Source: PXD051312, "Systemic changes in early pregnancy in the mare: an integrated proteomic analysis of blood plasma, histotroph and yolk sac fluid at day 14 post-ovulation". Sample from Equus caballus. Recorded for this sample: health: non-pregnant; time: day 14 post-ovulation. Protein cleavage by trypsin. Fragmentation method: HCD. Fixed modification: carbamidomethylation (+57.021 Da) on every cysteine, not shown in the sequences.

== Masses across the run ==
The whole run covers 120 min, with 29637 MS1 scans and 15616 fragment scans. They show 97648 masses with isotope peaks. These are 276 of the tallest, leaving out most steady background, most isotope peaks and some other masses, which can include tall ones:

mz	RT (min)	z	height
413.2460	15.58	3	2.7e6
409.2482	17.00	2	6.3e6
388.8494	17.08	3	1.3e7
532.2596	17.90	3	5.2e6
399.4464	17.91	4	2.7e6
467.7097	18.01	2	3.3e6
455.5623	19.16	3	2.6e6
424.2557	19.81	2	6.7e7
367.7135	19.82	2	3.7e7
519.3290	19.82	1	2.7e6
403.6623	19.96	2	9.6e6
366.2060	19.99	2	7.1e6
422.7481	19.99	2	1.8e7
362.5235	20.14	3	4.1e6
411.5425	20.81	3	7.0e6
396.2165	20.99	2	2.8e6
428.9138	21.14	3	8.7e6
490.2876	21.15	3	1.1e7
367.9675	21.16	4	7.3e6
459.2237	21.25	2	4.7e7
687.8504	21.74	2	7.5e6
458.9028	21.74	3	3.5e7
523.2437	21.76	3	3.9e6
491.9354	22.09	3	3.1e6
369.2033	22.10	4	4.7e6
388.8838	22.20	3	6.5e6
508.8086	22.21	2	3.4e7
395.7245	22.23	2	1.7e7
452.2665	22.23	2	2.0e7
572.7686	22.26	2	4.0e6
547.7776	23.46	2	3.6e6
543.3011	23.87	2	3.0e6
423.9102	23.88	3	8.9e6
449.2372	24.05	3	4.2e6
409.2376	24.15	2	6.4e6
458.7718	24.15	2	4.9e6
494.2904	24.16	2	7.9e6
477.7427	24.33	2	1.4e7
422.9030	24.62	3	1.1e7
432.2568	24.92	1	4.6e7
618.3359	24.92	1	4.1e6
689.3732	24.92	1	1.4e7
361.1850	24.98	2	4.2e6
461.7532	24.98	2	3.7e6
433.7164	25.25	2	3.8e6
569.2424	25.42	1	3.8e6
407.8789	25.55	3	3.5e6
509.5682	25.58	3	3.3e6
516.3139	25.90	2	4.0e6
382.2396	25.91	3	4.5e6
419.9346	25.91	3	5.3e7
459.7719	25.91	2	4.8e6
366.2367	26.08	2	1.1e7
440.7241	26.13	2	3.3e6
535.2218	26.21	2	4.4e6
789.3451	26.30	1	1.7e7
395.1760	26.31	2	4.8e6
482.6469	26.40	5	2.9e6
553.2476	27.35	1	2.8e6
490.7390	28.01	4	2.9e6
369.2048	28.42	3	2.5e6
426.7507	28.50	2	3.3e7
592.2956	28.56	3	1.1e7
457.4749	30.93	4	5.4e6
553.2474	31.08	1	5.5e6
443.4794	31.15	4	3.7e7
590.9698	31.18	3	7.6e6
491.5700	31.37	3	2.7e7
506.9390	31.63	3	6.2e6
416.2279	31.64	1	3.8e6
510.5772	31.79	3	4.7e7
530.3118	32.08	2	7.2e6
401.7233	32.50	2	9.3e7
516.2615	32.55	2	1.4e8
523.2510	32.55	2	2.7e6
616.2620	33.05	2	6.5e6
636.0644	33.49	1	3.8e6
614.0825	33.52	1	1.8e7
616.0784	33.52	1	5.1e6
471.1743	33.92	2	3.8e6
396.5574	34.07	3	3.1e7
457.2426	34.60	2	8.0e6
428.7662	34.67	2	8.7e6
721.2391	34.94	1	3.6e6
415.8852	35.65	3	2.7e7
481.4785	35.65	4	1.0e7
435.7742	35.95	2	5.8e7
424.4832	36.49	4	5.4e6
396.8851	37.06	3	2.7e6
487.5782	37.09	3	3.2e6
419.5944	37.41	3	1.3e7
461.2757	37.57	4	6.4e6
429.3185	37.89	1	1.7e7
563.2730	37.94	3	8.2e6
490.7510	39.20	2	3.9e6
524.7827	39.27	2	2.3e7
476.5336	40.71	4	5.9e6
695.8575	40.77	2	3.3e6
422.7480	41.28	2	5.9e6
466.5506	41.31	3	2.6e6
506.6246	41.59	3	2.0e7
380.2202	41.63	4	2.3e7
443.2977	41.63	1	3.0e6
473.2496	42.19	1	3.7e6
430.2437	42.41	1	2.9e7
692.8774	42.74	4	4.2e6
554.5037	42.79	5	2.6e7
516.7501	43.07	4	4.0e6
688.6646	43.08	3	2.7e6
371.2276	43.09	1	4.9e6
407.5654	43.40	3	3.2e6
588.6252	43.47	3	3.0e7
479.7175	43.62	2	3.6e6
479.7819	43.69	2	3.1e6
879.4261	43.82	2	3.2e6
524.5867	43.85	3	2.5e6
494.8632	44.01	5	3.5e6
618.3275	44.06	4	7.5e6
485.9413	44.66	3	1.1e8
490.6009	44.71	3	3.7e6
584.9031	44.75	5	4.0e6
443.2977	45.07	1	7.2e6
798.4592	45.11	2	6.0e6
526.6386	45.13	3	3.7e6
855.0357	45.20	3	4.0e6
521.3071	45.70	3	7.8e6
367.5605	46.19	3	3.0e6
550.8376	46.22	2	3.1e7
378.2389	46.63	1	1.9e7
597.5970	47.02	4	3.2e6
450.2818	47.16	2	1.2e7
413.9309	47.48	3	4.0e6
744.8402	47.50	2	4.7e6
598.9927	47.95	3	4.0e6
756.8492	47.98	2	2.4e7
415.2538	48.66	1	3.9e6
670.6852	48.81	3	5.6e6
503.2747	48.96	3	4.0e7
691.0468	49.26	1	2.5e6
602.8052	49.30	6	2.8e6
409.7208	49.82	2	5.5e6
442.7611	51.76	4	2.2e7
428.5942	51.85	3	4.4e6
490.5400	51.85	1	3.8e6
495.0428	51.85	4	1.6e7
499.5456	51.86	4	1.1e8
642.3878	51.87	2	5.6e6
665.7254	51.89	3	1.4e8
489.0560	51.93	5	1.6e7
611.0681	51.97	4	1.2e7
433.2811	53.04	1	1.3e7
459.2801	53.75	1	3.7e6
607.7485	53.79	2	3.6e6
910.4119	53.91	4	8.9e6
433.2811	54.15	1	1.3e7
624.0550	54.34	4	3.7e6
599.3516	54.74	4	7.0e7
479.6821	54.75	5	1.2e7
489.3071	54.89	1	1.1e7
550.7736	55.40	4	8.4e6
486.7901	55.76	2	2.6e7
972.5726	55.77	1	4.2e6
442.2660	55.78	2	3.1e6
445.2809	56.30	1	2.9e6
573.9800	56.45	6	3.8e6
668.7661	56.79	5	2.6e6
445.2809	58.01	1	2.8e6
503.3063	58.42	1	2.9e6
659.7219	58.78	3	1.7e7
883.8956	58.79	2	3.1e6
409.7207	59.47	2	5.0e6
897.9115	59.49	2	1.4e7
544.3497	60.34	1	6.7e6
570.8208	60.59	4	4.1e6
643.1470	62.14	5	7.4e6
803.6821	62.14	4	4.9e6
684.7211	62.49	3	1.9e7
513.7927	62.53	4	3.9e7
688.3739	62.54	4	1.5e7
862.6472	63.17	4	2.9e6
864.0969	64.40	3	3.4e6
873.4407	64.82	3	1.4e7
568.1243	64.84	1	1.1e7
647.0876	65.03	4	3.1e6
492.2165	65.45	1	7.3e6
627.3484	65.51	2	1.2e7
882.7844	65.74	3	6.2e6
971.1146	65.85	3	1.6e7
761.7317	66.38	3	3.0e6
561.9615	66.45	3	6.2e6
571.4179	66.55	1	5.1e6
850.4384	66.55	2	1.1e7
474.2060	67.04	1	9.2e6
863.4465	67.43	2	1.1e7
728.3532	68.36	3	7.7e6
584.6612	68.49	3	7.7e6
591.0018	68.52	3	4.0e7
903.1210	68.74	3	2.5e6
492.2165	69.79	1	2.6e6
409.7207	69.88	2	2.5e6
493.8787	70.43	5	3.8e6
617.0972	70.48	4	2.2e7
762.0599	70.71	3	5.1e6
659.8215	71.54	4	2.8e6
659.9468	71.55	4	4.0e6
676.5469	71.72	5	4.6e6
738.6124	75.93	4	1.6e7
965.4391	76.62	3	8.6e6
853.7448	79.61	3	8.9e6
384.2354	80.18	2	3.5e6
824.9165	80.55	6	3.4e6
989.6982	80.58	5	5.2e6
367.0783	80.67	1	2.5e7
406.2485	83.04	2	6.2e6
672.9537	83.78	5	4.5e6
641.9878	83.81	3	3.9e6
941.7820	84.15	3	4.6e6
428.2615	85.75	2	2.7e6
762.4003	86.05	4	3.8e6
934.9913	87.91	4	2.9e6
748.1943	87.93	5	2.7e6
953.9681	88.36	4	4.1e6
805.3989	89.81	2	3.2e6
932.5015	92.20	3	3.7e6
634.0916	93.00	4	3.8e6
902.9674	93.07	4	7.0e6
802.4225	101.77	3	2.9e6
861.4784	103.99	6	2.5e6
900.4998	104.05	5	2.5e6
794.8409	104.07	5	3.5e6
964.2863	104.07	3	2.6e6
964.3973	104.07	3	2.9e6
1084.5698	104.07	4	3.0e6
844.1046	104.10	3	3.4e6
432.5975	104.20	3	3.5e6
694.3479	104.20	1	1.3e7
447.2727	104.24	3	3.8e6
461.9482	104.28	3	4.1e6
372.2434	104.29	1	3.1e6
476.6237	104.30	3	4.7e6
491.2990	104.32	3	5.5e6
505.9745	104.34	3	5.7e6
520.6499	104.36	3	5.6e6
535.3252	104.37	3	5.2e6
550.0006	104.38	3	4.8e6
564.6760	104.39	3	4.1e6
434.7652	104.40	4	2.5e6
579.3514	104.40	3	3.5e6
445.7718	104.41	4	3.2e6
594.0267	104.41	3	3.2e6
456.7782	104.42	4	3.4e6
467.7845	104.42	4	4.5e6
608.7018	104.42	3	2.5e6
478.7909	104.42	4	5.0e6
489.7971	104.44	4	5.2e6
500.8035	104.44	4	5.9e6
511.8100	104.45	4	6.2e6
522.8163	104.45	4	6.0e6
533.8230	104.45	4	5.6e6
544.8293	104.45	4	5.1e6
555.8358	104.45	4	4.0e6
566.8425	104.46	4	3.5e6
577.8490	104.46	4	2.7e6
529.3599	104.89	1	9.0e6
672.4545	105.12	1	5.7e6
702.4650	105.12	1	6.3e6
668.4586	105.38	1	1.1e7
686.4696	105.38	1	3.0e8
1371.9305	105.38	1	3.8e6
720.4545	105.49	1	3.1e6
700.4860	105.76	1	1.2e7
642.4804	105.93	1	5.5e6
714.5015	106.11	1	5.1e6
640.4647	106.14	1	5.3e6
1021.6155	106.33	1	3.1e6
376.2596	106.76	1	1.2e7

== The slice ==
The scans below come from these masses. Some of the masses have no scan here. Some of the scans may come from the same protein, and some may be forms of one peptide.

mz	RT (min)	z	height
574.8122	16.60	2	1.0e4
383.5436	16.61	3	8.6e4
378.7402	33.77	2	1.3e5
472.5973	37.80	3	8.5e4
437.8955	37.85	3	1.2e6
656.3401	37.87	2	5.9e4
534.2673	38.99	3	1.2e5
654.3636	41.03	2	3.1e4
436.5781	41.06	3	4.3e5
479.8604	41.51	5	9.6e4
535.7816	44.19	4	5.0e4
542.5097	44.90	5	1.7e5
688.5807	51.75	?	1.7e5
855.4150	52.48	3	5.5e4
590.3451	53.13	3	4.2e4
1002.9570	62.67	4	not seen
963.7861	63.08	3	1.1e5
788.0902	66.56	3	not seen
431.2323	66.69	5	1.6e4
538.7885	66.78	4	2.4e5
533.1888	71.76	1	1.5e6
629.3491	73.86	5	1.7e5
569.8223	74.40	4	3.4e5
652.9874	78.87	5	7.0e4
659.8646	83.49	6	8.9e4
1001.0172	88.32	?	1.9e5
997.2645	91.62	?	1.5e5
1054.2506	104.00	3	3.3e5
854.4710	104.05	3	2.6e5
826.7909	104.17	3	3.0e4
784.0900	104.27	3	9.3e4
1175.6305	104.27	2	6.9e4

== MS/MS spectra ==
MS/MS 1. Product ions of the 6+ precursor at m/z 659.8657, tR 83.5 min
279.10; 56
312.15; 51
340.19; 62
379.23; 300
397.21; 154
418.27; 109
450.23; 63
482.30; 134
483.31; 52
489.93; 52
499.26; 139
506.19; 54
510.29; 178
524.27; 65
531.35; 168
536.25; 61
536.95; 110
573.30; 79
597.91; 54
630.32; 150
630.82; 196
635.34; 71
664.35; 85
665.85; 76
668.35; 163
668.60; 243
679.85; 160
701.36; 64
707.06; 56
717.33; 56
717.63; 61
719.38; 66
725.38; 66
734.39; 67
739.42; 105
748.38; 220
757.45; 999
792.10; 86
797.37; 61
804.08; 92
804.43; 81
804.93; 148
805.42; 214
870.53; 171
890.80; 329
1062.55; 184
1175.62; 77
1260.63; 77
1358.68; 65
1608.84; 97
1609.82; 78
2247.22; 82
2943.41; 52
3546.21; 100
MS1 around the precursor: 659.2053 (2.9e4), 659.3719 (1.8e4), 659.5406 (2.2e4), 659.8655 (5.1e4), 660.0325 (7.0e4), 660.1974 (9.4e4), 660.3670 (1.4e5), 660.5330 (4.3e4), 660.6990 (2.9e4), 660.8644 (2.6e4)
Fragment assignments: y7 757.45, b24+++ 890.80, y7++ 379.23, b13++ 748.38, b14++ isotope 805.42, b11++ isotope 630.82, internal-PELGI 510.29, y8 870.53, y5 531.35, b12++ 679.85, internal-PELG 397.21, b11++ 630.32, b14++ 804.93, b13+++ 499.26, b14+++ 536.95, y4 418.27, b14 1608.84, b10++ 573.30, b6 725.38, b12 1358.68, b8++ 450.23, internal-LPE 340.19, internal-YD 279.10, y9-H2O++ 483.31
Interpretation: FLGNRHSSFVNVHLPKLSISGTYDLTSILPELGITK
Posterior probability: 0.90
Protein: Serpin family A member 1 (SERPINA1, A0A5F5PRE7)

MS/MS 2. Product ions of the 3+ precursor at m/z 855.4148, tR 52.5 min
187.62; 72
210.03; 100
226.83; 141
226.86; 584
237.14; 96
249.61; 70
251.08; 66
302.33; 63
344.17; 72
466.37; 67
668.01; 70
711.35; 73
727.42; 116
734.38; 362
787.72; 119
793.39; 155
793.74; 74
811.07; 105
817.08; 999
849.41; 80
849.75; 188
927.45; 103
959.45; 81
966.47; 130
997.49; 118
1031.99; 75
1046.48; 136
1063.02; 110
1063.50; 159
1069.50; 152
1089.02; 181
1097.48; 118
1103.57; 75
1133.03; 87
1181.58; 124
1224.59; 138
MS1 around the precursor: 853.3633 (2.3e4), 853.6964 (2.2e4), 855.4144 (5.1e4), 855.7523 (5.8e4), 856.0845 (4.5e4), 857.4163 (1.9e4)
Fragment assignments: y20+++ 817.08, y11++ 734.38, precursor-NH3+++ 849.75, a10 1069.50, y7 997.49, b10 1097.48, y17++ 1063.02, y14++ 927.45, precursor-H2O+++ 849.41, b7 711.35, y2-NH3 344.17
Interpretation: DAPRAAEEQESRVQYTVCIWR
Posterior probability: 0.60
Protein: C4a anaphylatoxin (LOC100059239, A0A9L0R7H5), if the peptide is right

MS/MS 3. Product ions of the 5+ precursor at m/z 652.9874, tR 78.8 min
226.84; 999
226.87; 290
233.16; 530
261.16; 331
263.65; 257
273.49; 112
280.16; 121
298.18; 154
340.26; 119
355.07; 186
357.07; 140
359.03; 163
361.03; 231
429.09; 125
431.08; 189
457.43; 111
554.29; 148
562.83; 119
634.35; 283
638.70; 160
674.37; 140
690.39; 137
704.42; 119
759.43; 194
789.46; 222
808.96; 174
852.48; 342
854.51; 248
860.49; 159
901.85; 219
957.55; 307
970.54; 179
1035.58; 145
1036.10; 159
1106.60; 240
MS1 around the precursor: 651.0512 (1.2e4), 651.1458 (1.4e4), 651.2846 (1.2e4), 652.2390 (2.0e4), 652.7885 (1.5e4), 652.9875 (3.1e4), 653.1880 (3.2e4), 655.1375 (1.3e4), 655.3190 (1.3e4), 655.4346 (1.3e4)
Fragment assignments: y16++ 852.48, y18++ 957.55, y8 854.51, y10 1106.60, y14++ 759.43, y15++ 808.96, y18+++ 638.70, internal-PLS 298.18, y20++ 1035.58, y12++ 674.37, internal-PLS-H2O 280.16, b3 340.26
Interpretation: LLLFAPSVVHLGVPLSVGLQLHDAPRGQVVK at M+1
Posterior probability: 0.90
Protein: C4a anaphylatoxin (LOC100059239, A0A9L0R7H5)

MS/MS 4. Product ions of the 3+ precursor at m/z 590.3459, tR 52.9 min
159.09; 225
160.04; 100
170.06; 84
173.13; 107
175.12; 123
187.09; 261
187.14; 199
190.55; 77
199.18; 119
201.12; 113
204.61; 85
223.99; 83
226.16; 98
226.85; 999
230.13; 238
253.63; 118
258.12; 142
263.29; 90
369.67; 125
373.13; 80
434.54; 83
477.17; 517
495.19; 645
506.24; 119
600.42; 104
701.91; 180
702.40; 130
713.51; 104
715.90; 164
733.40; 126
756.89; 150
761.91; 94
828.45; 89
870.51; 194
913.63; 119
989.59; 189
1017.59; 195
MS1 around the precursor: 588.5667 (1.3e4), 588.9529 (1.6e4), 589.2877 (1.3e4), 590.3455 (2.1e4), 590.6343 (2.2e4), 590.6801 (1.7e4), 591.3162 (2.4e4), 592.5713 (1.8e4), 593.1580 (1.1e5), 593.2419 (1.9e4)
Fragment assignments: -
Interpretation: no confident match

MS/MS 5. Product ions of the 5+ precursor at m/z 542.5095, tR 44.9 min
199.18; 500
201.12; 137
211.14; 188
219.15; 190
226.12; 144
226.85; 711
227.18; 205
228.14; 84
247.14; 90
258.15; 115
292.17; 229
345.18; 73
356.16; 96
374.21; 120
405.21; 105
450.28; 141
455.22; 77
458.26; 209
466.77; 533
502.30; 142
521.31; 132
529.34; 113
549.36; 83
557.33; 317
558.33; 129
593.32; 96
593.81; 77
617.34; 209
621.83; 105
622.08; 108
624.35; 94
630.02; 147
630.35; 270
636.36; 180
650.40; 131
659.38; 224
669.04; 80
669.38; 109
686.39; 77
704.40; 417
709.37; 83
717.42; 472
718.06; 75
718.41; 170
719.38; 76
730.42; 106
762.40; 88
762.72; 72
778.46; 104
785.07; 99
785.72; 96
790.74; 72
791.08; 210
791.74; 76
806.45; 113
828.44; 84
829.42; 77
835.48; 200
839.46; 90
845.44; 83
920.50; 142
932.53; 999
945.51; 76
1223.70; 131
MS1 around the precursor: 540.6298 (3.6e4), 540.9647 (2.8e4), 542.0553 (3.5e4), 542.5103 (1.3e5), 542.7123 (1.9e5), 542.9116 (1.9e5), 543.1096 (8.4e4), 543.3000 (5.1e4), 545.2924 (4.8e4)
Fragment assignments: y8 932.53, y8++ 466.77, y12++ 717.42, b6 704.40, b5 557.33, b4 458.26, y7 835.48, internal-KPIY 502.30, y3 450.28, y13+++ 521.31, y10 1223.70, y5 650.40, internal-PIY 374.21, b2 258.15, a5 529.34, y17+++ isotope 669.38, y6 778.46, y4 549.36, y17+++ 669.04, b6-H2O 686.39, y18+++ 718.06, b3 345.18
Interpretation: KESLVFVQTDKPIYKPGQTVKFR
Posterior probability: 0.99
Protein: Alpha-2-macroglobulin (A2M, F6RI47)

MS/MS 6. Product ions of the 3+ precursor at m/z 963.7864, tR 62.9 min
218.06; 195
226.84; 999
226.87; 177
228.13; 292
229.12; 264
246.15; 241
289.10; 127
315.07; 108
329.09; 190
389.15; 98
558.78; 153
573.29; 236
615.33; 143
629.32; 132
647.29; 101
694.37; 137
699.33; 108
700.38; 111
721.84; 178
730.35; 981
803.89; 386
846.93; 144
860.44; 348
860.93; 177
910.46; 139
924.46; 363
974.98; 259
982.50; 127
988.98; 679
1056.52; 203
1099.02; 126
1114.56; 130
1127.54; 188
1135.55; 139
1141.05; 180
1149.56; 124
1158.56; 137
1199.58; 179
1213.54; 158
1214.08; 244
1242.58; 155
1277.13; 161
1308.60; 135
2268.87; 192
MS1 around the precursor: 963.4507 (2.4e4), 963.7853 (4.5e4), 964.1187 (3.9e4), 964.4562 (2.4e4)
Fragment assignments: b13++ 730.35, b17++ 988.98, b14++ 803.89, b16++ 924.46, b15++ 860.44, y2-H2O 228.13, y2-NH3 229.12, y2 246.15, internal-GC 218.06, b10-NH3 1127.54, b20-NH3++ 1141.05, b13-NH3++ 721.84, b11++ 629.32, internal-CQ 289.10, b19++ 1099.02, b20++ 1149.56, y3-NH3 389.15
Interpretation: TTRQRAACAQLSDFLQEYGTQGCQV at M+1
Posterior probability: 0.70
Not ruled out: TTRQRAACAQLSDFLQEYGTQ(deam)GCQV [0.15]
Protein: C4a anaphylatoxin (LOC100059239, A0A9L0R7H5)

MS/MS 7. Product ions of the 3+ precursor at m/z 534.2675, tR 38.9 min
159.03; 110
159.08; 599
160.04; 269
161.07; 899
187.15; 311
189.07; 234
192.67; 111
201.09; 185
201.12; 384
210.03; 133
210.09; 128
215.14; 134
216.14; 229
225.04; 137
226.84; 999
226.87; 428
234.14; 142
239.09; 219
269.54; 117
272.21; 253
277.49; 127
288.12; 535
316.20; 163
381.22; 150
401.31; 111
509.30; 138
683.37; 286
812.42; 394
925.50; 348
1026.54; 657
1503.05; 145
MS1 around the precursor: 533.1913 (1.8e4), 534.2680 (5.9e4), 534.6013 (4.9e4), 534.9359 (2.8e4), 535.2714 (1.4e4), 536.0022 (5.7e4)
Fragment assignments: a2 161.07, y9 1026.54, internal-SAE 288.12, y7 812.42, y8 925.50, y6 683.37, b2 189.07, y2-H2O 216.14, y3 381.22, y2 234.14, y4 509.30
Interpretation: GMSAEVTIESSKFSK
Posterior probability: 0.99
Protein: Alpha-2-macroglobulin (A2M, F6RI47)

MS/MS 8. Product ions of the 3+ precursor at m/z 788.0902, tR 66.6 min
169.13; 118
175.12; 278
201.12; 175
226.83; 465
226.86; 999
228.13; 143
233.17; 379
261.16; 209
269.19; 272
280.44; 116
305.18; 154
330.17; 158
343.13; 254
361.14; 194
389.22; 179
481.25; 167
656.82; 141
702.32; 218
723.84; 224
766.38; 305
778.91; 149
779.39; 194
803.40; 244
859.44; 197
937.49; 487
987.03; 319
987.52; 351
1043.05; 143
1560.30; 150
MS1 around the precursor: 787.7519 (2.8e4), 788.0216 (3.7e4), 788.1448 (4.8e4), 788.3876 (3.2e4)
Fragment assignments: y16++ 937.49, a2 233.17, y17++ 987.03, y1 175.12, b2 261.16, y14++ 859.44, b3 389.22, y7++ 481.25
Interpretation: FIQVGVISWGVVDVCKDQRR at M+1
Posterior probability: 0.90
Protein: Complement factor B (CFB, A0A3Q2IDD2)

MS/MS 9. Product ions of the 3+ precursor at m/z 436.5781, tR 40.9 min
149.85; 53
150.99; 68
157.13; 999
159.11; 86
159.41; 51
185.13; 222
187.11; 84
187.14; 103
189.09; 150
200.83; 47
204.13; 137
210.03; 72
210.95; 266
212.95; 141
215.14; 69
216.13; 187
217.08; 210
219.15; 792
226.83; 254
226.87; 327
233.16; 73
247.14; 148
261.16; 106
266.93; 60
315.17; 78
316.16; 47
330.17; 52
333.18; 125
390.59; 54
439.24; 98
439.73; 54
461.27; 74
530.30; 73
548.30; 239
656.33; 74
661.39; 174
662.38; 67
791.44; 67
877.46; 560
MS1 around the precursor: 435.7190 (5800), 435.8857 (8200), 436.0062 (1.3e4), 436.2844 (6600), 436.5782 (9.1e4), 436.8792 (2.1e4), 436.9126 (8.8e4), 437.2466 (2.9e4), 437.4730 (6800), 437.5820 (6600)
Fragment assignments: a2 157.13, internal-FV-CO 219.15, y8 877.46, y5 548.30, b2 185.13, internal-SE 217.08, internal-SK 216.13, y6 661.39, internal-SE-CO 189.09, internal-FV 247.14, y2 204.13, y3 333.18, internal-LF 261.16, y8++ 439.24, y2-NH3 187.11, y3-H2O 315.17, y4 461.27, internal-LF-CO 233.16, internal-SEL 330.17
Interpretation: ALFVSELSKEGK
Posterior probability: 0.99
Protein: Complement factor B (CFB, A0A3Q2IDD2)

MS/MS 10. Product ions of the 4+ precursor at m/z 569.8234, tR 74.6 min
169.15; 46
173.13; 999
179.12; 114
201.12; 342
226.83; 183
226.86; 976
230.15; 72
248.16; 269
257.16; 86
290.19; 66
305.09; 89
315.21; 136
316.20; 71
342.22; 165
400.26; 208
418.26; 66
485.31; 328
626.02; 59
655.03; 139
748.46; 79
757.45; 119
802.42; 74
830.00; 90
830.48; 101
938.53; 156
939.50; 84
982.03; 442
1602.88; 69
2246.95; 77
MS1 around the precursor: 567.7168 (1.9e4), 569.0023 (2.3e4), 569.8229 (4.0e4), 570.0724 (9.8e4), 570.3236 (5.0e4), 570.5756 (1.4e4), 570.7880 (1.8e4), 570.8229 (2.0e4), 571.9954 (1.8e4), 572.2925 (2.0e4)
Fragment assignments: a2 173.13, y17++ 982.03, b2 201.12, y2 248.16, y4-H2O 400.26, y16++ 938.53, y17+++ 655.03, y7 757.45, y14++ 830.00, internal-SGC 305.09, y13++ 748.46, y2-H2O 230.15, y4 418.26, y16+++ 626.02
Interpretation: LSISGCYDLKRILPELGITK
Posterior probability: 0.90
Protein: Serpin family A member 1 (SERPINA1, A0A5F5PRE7)

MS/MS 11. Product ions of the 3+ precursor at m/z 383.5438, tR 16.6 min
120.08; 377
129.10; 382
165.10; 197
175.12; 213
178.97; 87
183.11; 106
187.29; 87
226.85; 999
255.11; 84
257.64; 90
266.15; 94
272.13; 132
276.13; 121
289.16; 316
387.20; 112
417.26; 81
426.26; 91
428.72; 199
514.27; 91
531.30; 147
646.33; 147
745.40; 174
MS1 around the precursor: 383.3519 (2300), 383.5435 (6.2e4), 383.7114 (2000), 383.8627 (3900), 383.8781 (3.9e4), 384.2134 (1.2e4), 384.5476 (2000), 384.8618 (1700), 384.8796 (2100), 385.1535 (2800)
Fragment assignments: F immonium 120.08, y2 289.16, y1 175.12, y7-NH3++ 428.72, y6 745.40, y5 646.33, y4 531.30, y2-NH3 272.13, internal-FQ 276.13, b3-NH3 387.20, y4++ 266.15, y4-NH3 514.27, y4-NH3++ 257.64, y3 417.26
Interpretation: KFQVDNKNR
Posterior probability: 0.99
Protein: Alpha-2-macroglobulin (A2M, F6RI47)

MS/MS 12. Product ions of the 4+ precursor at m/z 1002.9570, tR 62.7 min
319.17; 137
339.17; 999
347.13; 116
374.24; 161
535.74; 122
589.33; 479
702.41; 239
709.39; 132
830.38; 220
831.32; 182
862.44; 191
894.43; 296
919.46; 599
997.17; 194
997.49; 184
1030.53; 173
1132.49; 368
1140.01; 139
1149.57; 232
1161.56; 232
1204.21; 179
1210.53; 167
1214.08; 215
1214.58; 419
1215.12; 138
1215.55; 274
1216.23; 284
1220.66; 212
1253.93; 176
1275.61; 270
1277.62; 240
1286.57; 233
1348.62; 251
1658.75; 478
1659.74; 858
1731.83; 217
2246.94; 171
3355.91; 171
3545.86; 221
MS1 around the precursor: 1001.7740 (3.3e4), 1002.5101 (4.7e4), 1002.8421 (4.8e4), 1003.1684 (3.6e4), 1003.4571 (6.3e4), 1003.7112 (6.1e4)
Fragment assignments: y8 919.46, y5 589.33, y11 1275.61, y23++ 1348.62, y6 702.41, y10 1161.56, y15 1731.83, y7 862.44, y3 374.24, y19-NH3++ 1140.01, b3-H2O 347.13
Interpretation: YSNPSNCFGRESEAICEKFSQQLNNQGCLSQQVK at M+1
Posterior probability: 0.80
Not ruled out: YSNPSN(deam)CFGRESEAICEKFSQQLNNQGCLSQQVK [0.05]
Protein: Alpha-2-macroglobulin (A2M, F6RI47)

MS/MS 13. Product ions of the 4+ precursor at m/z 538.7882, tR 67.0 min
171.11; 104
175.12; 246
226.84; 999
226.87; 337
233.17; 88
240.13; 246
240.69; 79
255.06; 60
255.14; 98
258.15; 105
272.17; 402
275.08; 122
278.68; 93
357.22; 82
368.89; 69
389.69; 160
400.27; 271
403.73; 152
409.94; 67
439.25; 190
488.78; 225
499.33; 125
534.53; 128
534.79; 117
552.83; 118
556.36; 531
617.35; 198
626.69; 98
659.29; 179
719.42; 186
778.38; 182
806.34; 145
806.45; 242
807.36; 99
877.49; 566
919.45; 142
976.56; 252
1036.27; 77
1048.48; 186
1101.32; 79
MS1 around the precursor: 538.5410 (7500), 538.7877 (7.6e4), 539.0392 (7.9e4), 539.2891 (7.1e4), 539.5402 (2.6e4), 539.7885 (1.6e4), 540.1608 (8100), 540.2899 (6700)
Fragment assignments: y8 877.49, y5 556.36, y2 272.17, y3 400.27, y9 976.56, internal-EK-H2O 240.13, y1 175.12, y7 806.45, y9++ 488.78, y11++ 617.35, y8++ 439.25, y6 719.42, b8 1048.48, b5 659.29, y7++ 403.73, b7 919.45, precursor-NH3++++ 534.53, y4 499.33, b2 275.08, y10++ 552.83, precursor-NH3++++ isotope 534.79, internal-EK 258.15, internal-VA 171.11, y16+++ 626.69, y2-NH3 255.14, y5++ 278.68, internal-EKV 357.22, y10+++ 368.89
Interpretation: NCLRDFIEKVASYGVKPR
Posterior probability: 0.99
Protein: Complement factor B (CFB, A0A3Q2IDD2)

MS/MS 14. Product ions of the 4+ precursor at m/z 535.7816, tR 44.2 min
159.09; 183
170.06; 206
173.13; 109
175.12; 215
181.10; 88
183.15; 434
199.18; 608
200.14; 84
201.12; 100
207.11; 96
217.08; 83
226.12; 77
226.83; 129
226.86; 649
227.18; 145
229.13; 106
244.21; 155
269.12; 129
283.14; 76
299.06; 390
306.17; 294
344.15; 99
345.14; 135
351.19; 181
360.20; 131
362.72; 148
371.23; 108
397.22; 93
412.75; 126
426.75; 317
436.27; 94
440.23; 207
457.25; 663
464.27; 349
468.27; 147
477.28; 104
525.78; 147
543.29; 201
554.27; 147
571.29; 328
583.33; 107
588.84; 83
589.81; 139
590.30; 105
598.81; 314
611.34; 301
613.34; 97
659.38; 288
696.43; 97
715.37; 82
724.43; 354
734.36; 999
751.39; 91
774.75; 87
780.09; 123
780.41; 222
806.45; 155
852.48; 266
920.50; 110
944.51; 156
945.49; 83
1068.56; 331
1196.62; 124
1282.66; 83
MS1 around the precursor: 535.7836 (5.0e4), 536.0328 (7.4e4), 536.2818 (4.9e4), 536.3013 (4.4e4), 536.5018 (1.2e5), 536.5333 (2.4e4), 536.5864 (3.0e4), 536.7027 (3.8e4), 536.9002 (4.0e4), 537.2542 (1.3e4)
Fragment assignments: y6 734.36, y4 457.25, b6 724.43, b4 464.27, b9 1068.56, y5 571.29, b7++ 426.75, b10++ 598.81, b5 611.34, b5++ 306.17, b7 852.48, y1 175.12, y4-NH3 440.23, b3 351.19, y8 944.51, b6++ 362.72, b8-H2O++ 468.27, b9-H2O++ 525.78, y5-NH3 554.27, b10-H2O++ 589.81, internal-QTD 345.14, y3 360.20, internal-NPG 269.12, b10 1196.62, y4++ 229.13, b10-NH3++ 590.30, b8++ 477.28, a6 696.43, a4 436.27, internal-TD 217.08, internal-QP 226.12, internal-PGQ 283.14
Interpretation: RGHLFLQTDQPIYNPGQR
Posterior probability: 0.99
Protein: C4a anaphylatoxin (LOC100059239, A0A9L0R7H5)

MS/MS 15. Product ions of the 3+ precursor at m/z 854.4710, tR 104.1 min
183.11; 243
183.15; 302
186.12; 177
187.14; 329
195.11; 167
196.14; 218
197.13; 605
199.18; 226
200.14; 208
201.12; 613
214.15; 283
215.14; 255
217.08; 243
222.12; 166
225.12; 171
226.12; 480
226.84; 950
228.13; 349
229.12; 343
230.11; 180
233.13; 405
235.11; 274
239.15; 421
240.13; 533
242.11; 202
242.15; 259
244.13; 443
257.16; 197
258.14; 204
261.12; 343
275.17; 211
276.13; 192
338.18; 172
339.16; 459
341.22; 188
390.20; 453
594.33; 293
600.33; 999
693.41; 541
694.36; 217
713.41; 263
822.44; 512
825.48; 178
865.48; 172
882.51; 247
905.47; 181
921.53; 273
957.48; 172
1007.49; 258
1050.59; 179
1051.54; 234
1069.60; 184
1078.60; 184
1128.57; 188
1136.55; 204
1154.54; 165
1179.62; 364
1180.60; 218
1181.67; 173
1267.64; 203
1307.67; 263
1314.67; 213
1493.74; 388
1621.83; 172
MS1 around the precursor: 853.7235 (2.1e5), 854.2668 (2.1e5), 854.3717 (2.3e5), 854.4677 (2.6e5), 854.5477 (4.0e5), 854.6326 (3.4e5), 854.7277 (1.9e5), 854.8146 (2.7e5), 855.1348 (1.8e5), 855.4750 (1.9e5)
Fragment assignments: y6 600.33, y2-NH3 201.12, y4 390.20, y7 713.41, y3 275.17, y2-H2O 200.14, b11-H2O 1136.55, y3-NH3 258.14, b12 1267.64, y3-H2O 257.16, y11 1181.67, b11 1154.54
Interpretation: VGFTLTSADDFILLNLQIPLN(deam)GAK
Posterior probability: 0.75
Protein: C4a anaphylatoxin (LOC100059239, A0A9L0R7H5), if the peptide is right

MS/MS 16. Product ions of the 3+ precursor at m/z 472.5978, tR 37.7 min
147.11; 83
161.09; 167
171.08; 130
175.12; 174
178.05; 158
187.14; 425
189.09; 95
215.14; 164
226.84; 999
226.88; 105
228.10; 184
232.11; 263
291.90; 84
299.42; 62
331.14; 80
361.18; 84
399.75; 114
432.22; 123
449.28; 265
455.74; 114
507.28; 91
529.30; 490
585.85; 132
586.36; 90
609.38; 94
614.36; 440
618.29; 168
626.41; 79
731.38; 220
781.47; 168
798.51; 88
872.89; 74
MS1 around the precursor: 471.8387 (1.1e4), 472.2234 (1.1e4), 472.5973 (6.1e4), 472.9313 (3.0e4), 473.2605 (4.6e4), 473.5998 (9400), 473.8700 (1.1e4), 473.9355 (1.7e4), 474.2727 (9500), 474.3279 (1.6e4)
Fragment assignments: y9++ 529.30, y11++ 614.36, y8++ 449.28, b3-H2O 228.10, y1 175.12, b6 618.29, y7-NH3 781.47, a2 161.09, y10++ 585.85, b2-H2O 171.08, y7++ 399.75, b2 189.09, y5-NH3 609.38, y7 798.51, internal-GLC 331.14, y5 626.41
Interpretation: STGLCVATPVRVR
Posterior probability: 0.99
Protein: C4a anaphylatoxin (LOC100059239, A0A9L0R7H5)

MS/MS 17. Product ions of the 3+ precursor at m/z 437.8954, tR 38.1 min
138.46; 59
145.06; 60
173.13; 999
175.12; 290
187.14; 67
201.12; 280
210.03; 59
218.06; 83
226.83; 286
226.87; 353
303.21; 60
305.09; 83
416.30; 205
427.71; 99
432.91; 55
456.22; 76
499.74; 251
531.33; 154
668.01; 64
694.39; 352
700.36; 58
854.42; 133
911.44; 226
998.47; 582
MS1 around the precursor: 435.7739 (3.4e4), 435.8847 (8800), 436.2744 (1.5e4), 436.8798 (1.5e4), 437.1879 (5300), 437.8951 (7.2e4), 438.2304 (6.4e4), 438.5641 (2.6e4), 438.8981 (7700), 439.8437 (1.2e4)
Compared with scan 10, the neutral mass is about 964.60 Da lighter. Recurring here: that scan's b2. Shifted by that mass, divided by the ion's charge: that scan's y16++ to 456.22 (y7++ here), y17++ to 499.74 (y8++ here).
Fragment assignments: a2 173.13, y8 998.47, y5 694.39, y1 175.12, b2 201.12, y8++ 499.74, y7 911.44, y3 416.30, y4 531.33, y6 854.42, y6++ 427.71, internal-GC 218.06, internal-SGC 305.09, y7++ 456.22, y2 303.21, internal-SG 145.06
Interpretation: LSISGCYDLKR
Posterior probability: 0.99
Protein: Serpin family A member 1 (SERPINA1, A0A5F5PRE7)

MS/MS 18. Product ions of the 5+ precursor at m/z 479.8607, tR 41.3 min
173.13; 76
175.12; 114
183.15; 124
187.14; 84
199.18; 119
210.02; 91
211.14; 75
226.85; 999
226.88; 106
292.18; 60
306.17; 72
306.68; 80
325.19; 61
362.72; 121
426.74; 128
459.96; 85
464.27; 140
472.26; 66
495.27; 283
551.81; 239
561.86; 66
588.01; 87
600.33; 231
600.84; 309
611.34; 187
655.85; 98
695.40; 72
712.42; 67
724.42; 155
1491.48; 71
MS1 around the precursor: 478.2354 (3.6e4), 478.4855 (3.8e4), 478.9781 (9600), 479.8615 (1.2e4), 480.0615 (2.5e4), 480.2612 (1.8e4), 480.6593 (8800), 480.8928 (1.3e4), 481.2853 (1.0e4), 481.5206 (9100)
Compared with scan 14, this peptide measures about 255.17 Da heavier. The peaks in common include that scan's b4, b5, b5++, b6, b6++, b7++ and y1. Shifted by that mass: scan 14's y4 to 712.42 (y6 here).
Fragment assignments: y10++ isotope 600.84, y8++ 495.27, y9++ 551.81, y10++ 600.33, b5 611.34, b6 724.42, b4 464.27, b7++ 426.74, internal-PI-CO 183.15, b6++ 362.72, y1 175.12, y11-NH3++ 655.85, internal-PI 211.14, b5++ 306.17, y6-NH3 695.40, y6 712.42
Interpretation: RGHLFLQTDQPIYNPGQRVR
Posterior probability: 0.90
Protein: C4a anaphylatoxin (LOC100059239, A0A9L0R7H5)

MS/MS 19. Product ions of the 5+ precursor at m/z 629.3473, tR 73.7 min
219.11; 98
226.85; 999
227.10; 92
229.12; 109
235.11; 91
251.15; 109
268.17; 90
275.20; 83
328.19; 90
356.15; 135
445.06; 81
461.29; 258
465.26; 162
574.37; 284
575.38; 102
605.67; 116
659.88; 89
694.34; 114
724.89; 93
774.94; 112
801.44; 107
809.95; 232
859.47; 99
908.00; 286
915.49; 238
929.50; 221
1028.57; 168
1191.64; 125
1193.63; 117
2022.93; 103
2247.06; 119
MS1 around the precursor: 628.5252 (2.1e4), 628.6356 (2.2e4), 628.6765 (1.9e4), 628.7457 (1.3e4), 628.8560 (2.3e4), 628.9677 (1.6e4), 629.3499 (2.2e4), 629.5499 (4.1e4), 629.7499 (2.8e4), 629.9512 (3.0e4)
Fragment assignments: y17++ 908.00, internal-PILHI 574.37, internal-PILH 461.29, y9 915.49, y15++ 809.95, y10 1028.57, y11 1191.64, y17+++ 605.67, y7 801.44, y16++ 859.47, y13++ 724.89, internal-PVA 268.17, y2 275.20
Interpretation: ANPILHIPEELTPVAVEKYLGGTDNPVKK
Posterior probability: 0.90
Protein: Carboxylic ester hydrolase (LOC100050685, A0A9L0SFT5)

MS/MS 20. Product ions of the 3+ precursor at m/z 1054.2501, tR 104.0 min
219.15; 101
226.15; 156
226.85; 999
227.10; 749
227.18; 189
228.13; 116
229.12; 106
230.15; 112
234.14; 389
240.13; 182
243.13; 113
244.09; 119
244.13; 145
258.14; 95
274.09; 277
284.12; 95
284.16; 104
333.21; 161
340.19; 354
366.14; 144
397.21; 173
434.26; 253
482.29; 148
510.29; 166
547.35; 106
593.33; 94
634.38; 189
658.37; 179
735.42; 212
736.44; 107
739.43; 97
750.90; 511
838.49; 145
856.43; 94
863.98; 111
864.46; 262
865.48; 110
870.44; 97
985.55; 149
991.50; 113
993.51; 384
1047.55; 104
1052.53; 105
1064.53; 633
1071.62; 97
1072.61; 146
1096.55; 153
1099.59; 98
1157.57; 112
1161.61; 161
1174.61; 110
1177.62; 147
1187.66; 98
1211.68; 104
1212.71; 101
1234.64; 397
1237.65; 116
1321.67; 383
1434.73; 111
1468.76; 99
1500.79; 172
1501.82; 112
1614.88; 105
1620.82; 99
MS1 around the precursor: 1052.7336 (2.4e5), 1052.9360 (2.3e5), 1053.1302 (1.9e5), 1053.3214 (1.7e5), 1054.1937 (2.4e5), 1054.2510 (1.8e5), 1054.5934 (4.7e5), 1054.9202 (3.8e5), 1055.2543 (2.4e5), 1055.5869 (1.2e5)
Fragment assignments: y10 1064.53, y12 1234.64, y2 234.14, y9 993.51, y13 1321.67, internal-LPE 340.19, y8 864.46, y4 434.26, y7 735.42, y6 634.38, b2 227.18, internal-LSG-H2O 240.13, internal-PELG 397.21, internal-PELGI 510.29, y3 333.21, y11 1177.62, b16++ 863.98, y5 547.35, y16 1620.82, internal-LSG 258.14
Interpretation: ILPELGITKVFSLEADLSGIAEETSLTVSK
Posterior probability: 0.99
Protein: a variant or close relative of Serpin family A member 1 (SERPINA1, A0A5F5PRE7)

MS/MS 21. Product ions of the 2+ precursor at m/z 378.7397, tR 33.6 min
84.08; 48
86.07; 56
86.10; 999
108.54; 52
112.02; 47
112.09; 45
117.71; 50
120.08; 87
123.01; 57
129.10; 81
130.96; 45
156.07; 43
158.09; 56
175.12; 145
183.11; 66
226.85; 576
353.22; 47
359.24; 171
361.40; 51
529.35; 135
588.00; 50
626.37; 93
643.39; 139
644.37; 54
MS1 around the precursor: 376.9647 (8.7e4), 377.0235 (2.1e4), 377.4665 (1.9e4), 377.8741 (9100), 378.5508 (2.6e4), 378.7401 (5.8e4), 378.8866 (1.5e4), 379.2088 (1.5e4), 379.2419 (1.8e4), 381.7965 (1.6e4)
Fragment assignments: L/I immonium 86.10, y3 359.24, y1 175.12, y6 643.39, y5 529.35, y6-NH3 626.37, y1-NH3 158.09, R-NH3 immonium 112.09
Interpretation: LNGLIAR
Posterior probability: 0.98
Protein: Laminin subunit alpha-2 (LAMA2, A0A9L0S8T8)

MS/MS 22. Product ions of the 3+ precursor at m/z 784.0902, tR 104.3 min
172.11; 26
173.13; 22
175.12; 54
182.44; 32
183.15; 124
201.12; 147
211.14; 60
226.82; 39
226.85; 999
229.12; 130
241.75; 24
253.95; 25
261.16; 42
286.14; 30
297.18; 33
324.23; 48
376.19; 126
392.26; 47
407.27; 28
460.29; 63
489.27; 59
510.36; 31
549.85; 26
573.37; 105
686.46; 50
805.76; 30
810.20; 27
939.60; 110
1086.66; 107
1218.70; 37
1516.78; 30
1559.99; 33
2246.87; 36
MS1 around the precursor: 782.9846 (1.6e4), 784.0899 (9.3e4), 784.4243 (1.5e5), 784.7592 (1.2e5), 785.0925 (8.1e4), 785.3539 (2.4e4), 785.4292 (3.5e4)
Fragment assignments: a2 201.12, b2 229.12, b3 376.19, y9 939.60, y10 1086.66, y5 573.37, y4 460.29, b4 489.27, y1 175.12, y6 686.46, internal-PII 324.23, y7++ 392.26, internal-GDL 286.14
Interpretation: DLFLDLMGDLMFGVPIITLAR
Posterior probability: 0.99
Protein: Carboxylic ester hydrolase (LOC100050685, A0A9L0SFT5)

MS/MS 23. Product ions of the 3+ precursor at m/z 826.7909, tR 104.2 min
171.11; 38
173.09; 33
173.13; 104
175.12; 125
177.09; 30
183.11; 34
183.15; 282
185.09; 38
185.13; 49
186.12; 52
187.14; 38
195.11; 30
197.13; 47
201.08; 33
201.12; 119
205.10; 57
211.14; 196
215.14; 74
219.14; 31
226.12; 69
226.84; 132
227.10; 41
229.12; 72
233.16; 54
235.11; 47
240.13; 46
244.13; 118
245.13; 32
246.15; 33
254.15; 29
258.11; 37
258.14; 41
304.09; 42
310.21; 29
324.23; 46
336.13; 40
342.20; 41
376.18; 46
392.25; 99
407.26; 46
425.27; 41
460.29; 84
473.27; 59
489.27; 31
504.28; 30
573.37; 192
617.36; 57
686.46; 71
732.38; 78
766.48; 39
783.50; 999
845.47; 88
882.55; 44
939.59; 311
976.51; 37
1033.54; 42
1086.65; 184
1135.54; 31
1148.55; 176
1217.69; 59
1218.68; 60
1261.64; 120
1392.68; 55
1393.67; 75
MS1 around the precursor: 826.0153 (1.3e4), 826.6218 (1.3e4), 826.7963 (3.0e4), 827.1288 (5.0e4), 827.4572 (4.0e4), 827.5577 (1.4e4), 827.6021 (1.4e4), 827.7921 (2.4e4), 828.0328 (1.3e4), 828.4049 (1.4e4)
Compared with scan 22, this peptide measures about 128.10 Da heavier. The peaks in common include that scan's y1, y4, y5, y6, y7++, y9 and y10. Moved by the same mass: scan 22's b3 to 504.28 (b4 here), b4 to 617.36 (b5 here).
Fragment assignments: y7 783.50, y9 939.59, internal-PI-CO 183.15, internal-PI 211.14, y5 573.37, y10 1086.65, b10 1148.55, y1 175.12, b11 1261.64, internal-DL-CO 201.12, b2 244.13, y7++ 392.25, b7 845.47, y4 460.29, b6 732.38, b12 isotope 1393.67, internal-IT 215.14, internal-DL 229.12, y6 686.46, b2-H2O 226.12, y11 isotope 1218.68, y11 1217.69, b5 617.36, internal-FG 205.10, b12 1392.68, internal-LA 185.13, internal-VP 197.13, internal-PII 324.23, internal-DLF 376.18, y8 882.55, internal-MGD 304.09, b9 1033.54, y3-NH3 342.20, b2-NH3 227.10, internal-PIIT 425.27, internal-MFG 336.13, y7-NH3 766.48, internal-IT-CO 187.14, b8 976.51, y2 246.15, internal-DLFL 489.27, b4 504.28, internal-VPI 310.21, internal-GVP 254.15
Interpretation: KDLFLDLMGDLMFGVPIITLAR
Posterior probability: 0.99
Protein: Carboxylic ester hydrolase (LOC100050685, A0A9L0SFT5)

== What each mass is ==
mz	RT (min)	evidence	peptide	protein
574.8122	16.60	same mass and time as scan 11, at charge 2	KFQVDNKNR	A2M
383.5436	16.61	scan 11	KFQVDNKNR	A2M
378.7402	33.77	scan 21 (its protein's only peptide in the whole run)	LNGLIAR	LAMA2 (rests on one peptide)
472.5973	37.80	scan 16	STGLCVATPVRVR	C4a anaphylatoxin (A0A9L0R7H5)
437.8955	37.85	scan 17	LSISGCYDLKR	SERPINA1
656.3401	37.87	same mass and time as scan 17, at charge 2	LSISGCYDLKR	SERPINA1
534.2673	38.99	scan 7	GMSAEVTIESSKFSK	A2M
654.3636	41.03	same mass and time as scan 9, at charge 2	ALFVSELSKEGK	CFB
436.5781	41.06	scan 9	ALFVSELSKEGK	CFB
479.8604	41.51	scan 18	RGHLFLQTDQPIYNPGQRVR	C4a anaphylatoxin (A0A9L0R7H5)
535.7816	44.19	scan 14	RGHLFLQTDQPIYNPGQR	C4a anaphylatoxin (A0A9L0R7H5)
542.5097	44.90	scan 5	KESLVFVQTDKPIYKPGQTVKFR	A2M
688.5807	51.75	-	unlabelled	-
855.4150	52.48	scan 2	DAPRAAEEQESRVQYTVCIWR (uncertain)	C4a anaphylatoxin (A0A9L0R7H5), if the peptide is right
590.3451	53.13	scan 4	unlabelled	-
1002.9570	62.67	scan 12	YSNPSNCFGRESEAICEKFSQQLNNQGCLSQQVK at M+1 (uncertain)	A2M
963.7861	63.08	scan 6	TTRQRAACAQLSDFLQEYGTQGCQV at M+1 (uncertain)	C4a anaphylatoxin (A0A9L0R7H5)
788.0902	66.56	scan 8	FIQVGVISWGVVDVCKDQRR at M+1	CFB
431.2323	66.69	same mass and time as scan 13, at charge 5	NCLRDFIEKVASYGVKPR	CFB
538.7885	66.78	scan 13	NCLRDFIEKVASYGVKPR	CFB
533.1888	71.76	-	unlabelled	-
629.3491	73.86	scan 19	ANPILHIPEELTPVAVEKYLGGTDNPVKK	Carboxylic ester hydrolase (A0A9L0SFT5)
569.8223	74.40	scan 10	LSISGCYDLKRILPELGITK	SERPINA1
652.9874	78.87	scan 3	LLLFAPSVVHLGVPLSVGLQLHDAPRGQVVK at M+1	C4a anaphylatoxin (A0A9L0R7H5)
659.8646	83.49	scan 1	FLGNRHSSFVNVHLPKLSISGTYDLTSILPELGITK	SERPINA1
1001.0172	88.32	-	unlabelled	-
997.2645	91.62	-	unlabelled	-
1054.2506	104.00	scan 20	ILPELGITKVFSLEADLSGIAEETSLTVSK	a variant or close relative of SERPINA1
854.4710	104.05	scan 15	VGFTLTSADDFILLNLQIPLN(deam)GAK (uncertain)	C4a anaphylatoxin (A0A9L0R7H5), if the peptide is right
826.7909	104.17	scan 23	KDLFLDLMGDLMFGVPIITLAR	Carboxylic ester hydrolase (A0A9L0SFT5)
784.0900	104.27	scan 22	DLFLDLMGDLMFGVPIITLAR	Carboxylic ester hydrolase (A0A9L0SFT5)
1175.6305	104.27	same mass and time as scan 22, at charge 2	DLFLDLMGDLMFGVPIITLAR	Carboxylic ester hydrolase (A0A9L0SFT5)

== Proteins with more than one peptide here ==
- Scans 1, 10, 17 and 20: 4 peptides of Serpin family A member 1 (SERPINA1, A0A5F5PRE7) or of its close relatives.
- Scans 3, 6, 14, 16 and 18: 5 peptides of C4a anaphylatoxin (LOC100059239, A0A9L0R7H5). These scans cover residues 23-53, 138-157, 816-828 and 1720-1744 of its 1744 residues. Scans 2 and 15 may belong here too.
- Scans 5, 7, 11 and 12: 4 peptides of Alpha-2-macroglobulin (A2M, F6RI47). These scans cover residues 125-147, 272-305 and 1276-1299 of its 1476 residues.
- Scans 8, 9 and 13: 3 peptides of Complement factor B (CFB, A0A3Q2IDD2). These scans cover residues 291-308, 630-641 and 715-734 of its 768 residues.
- Scans 19, 22 and 23: 3 peptides of Carboxylic ester hydrolase (LOC100050685, A0A9L0SFT5). These scans cover residues 371-421 of its 550 residues.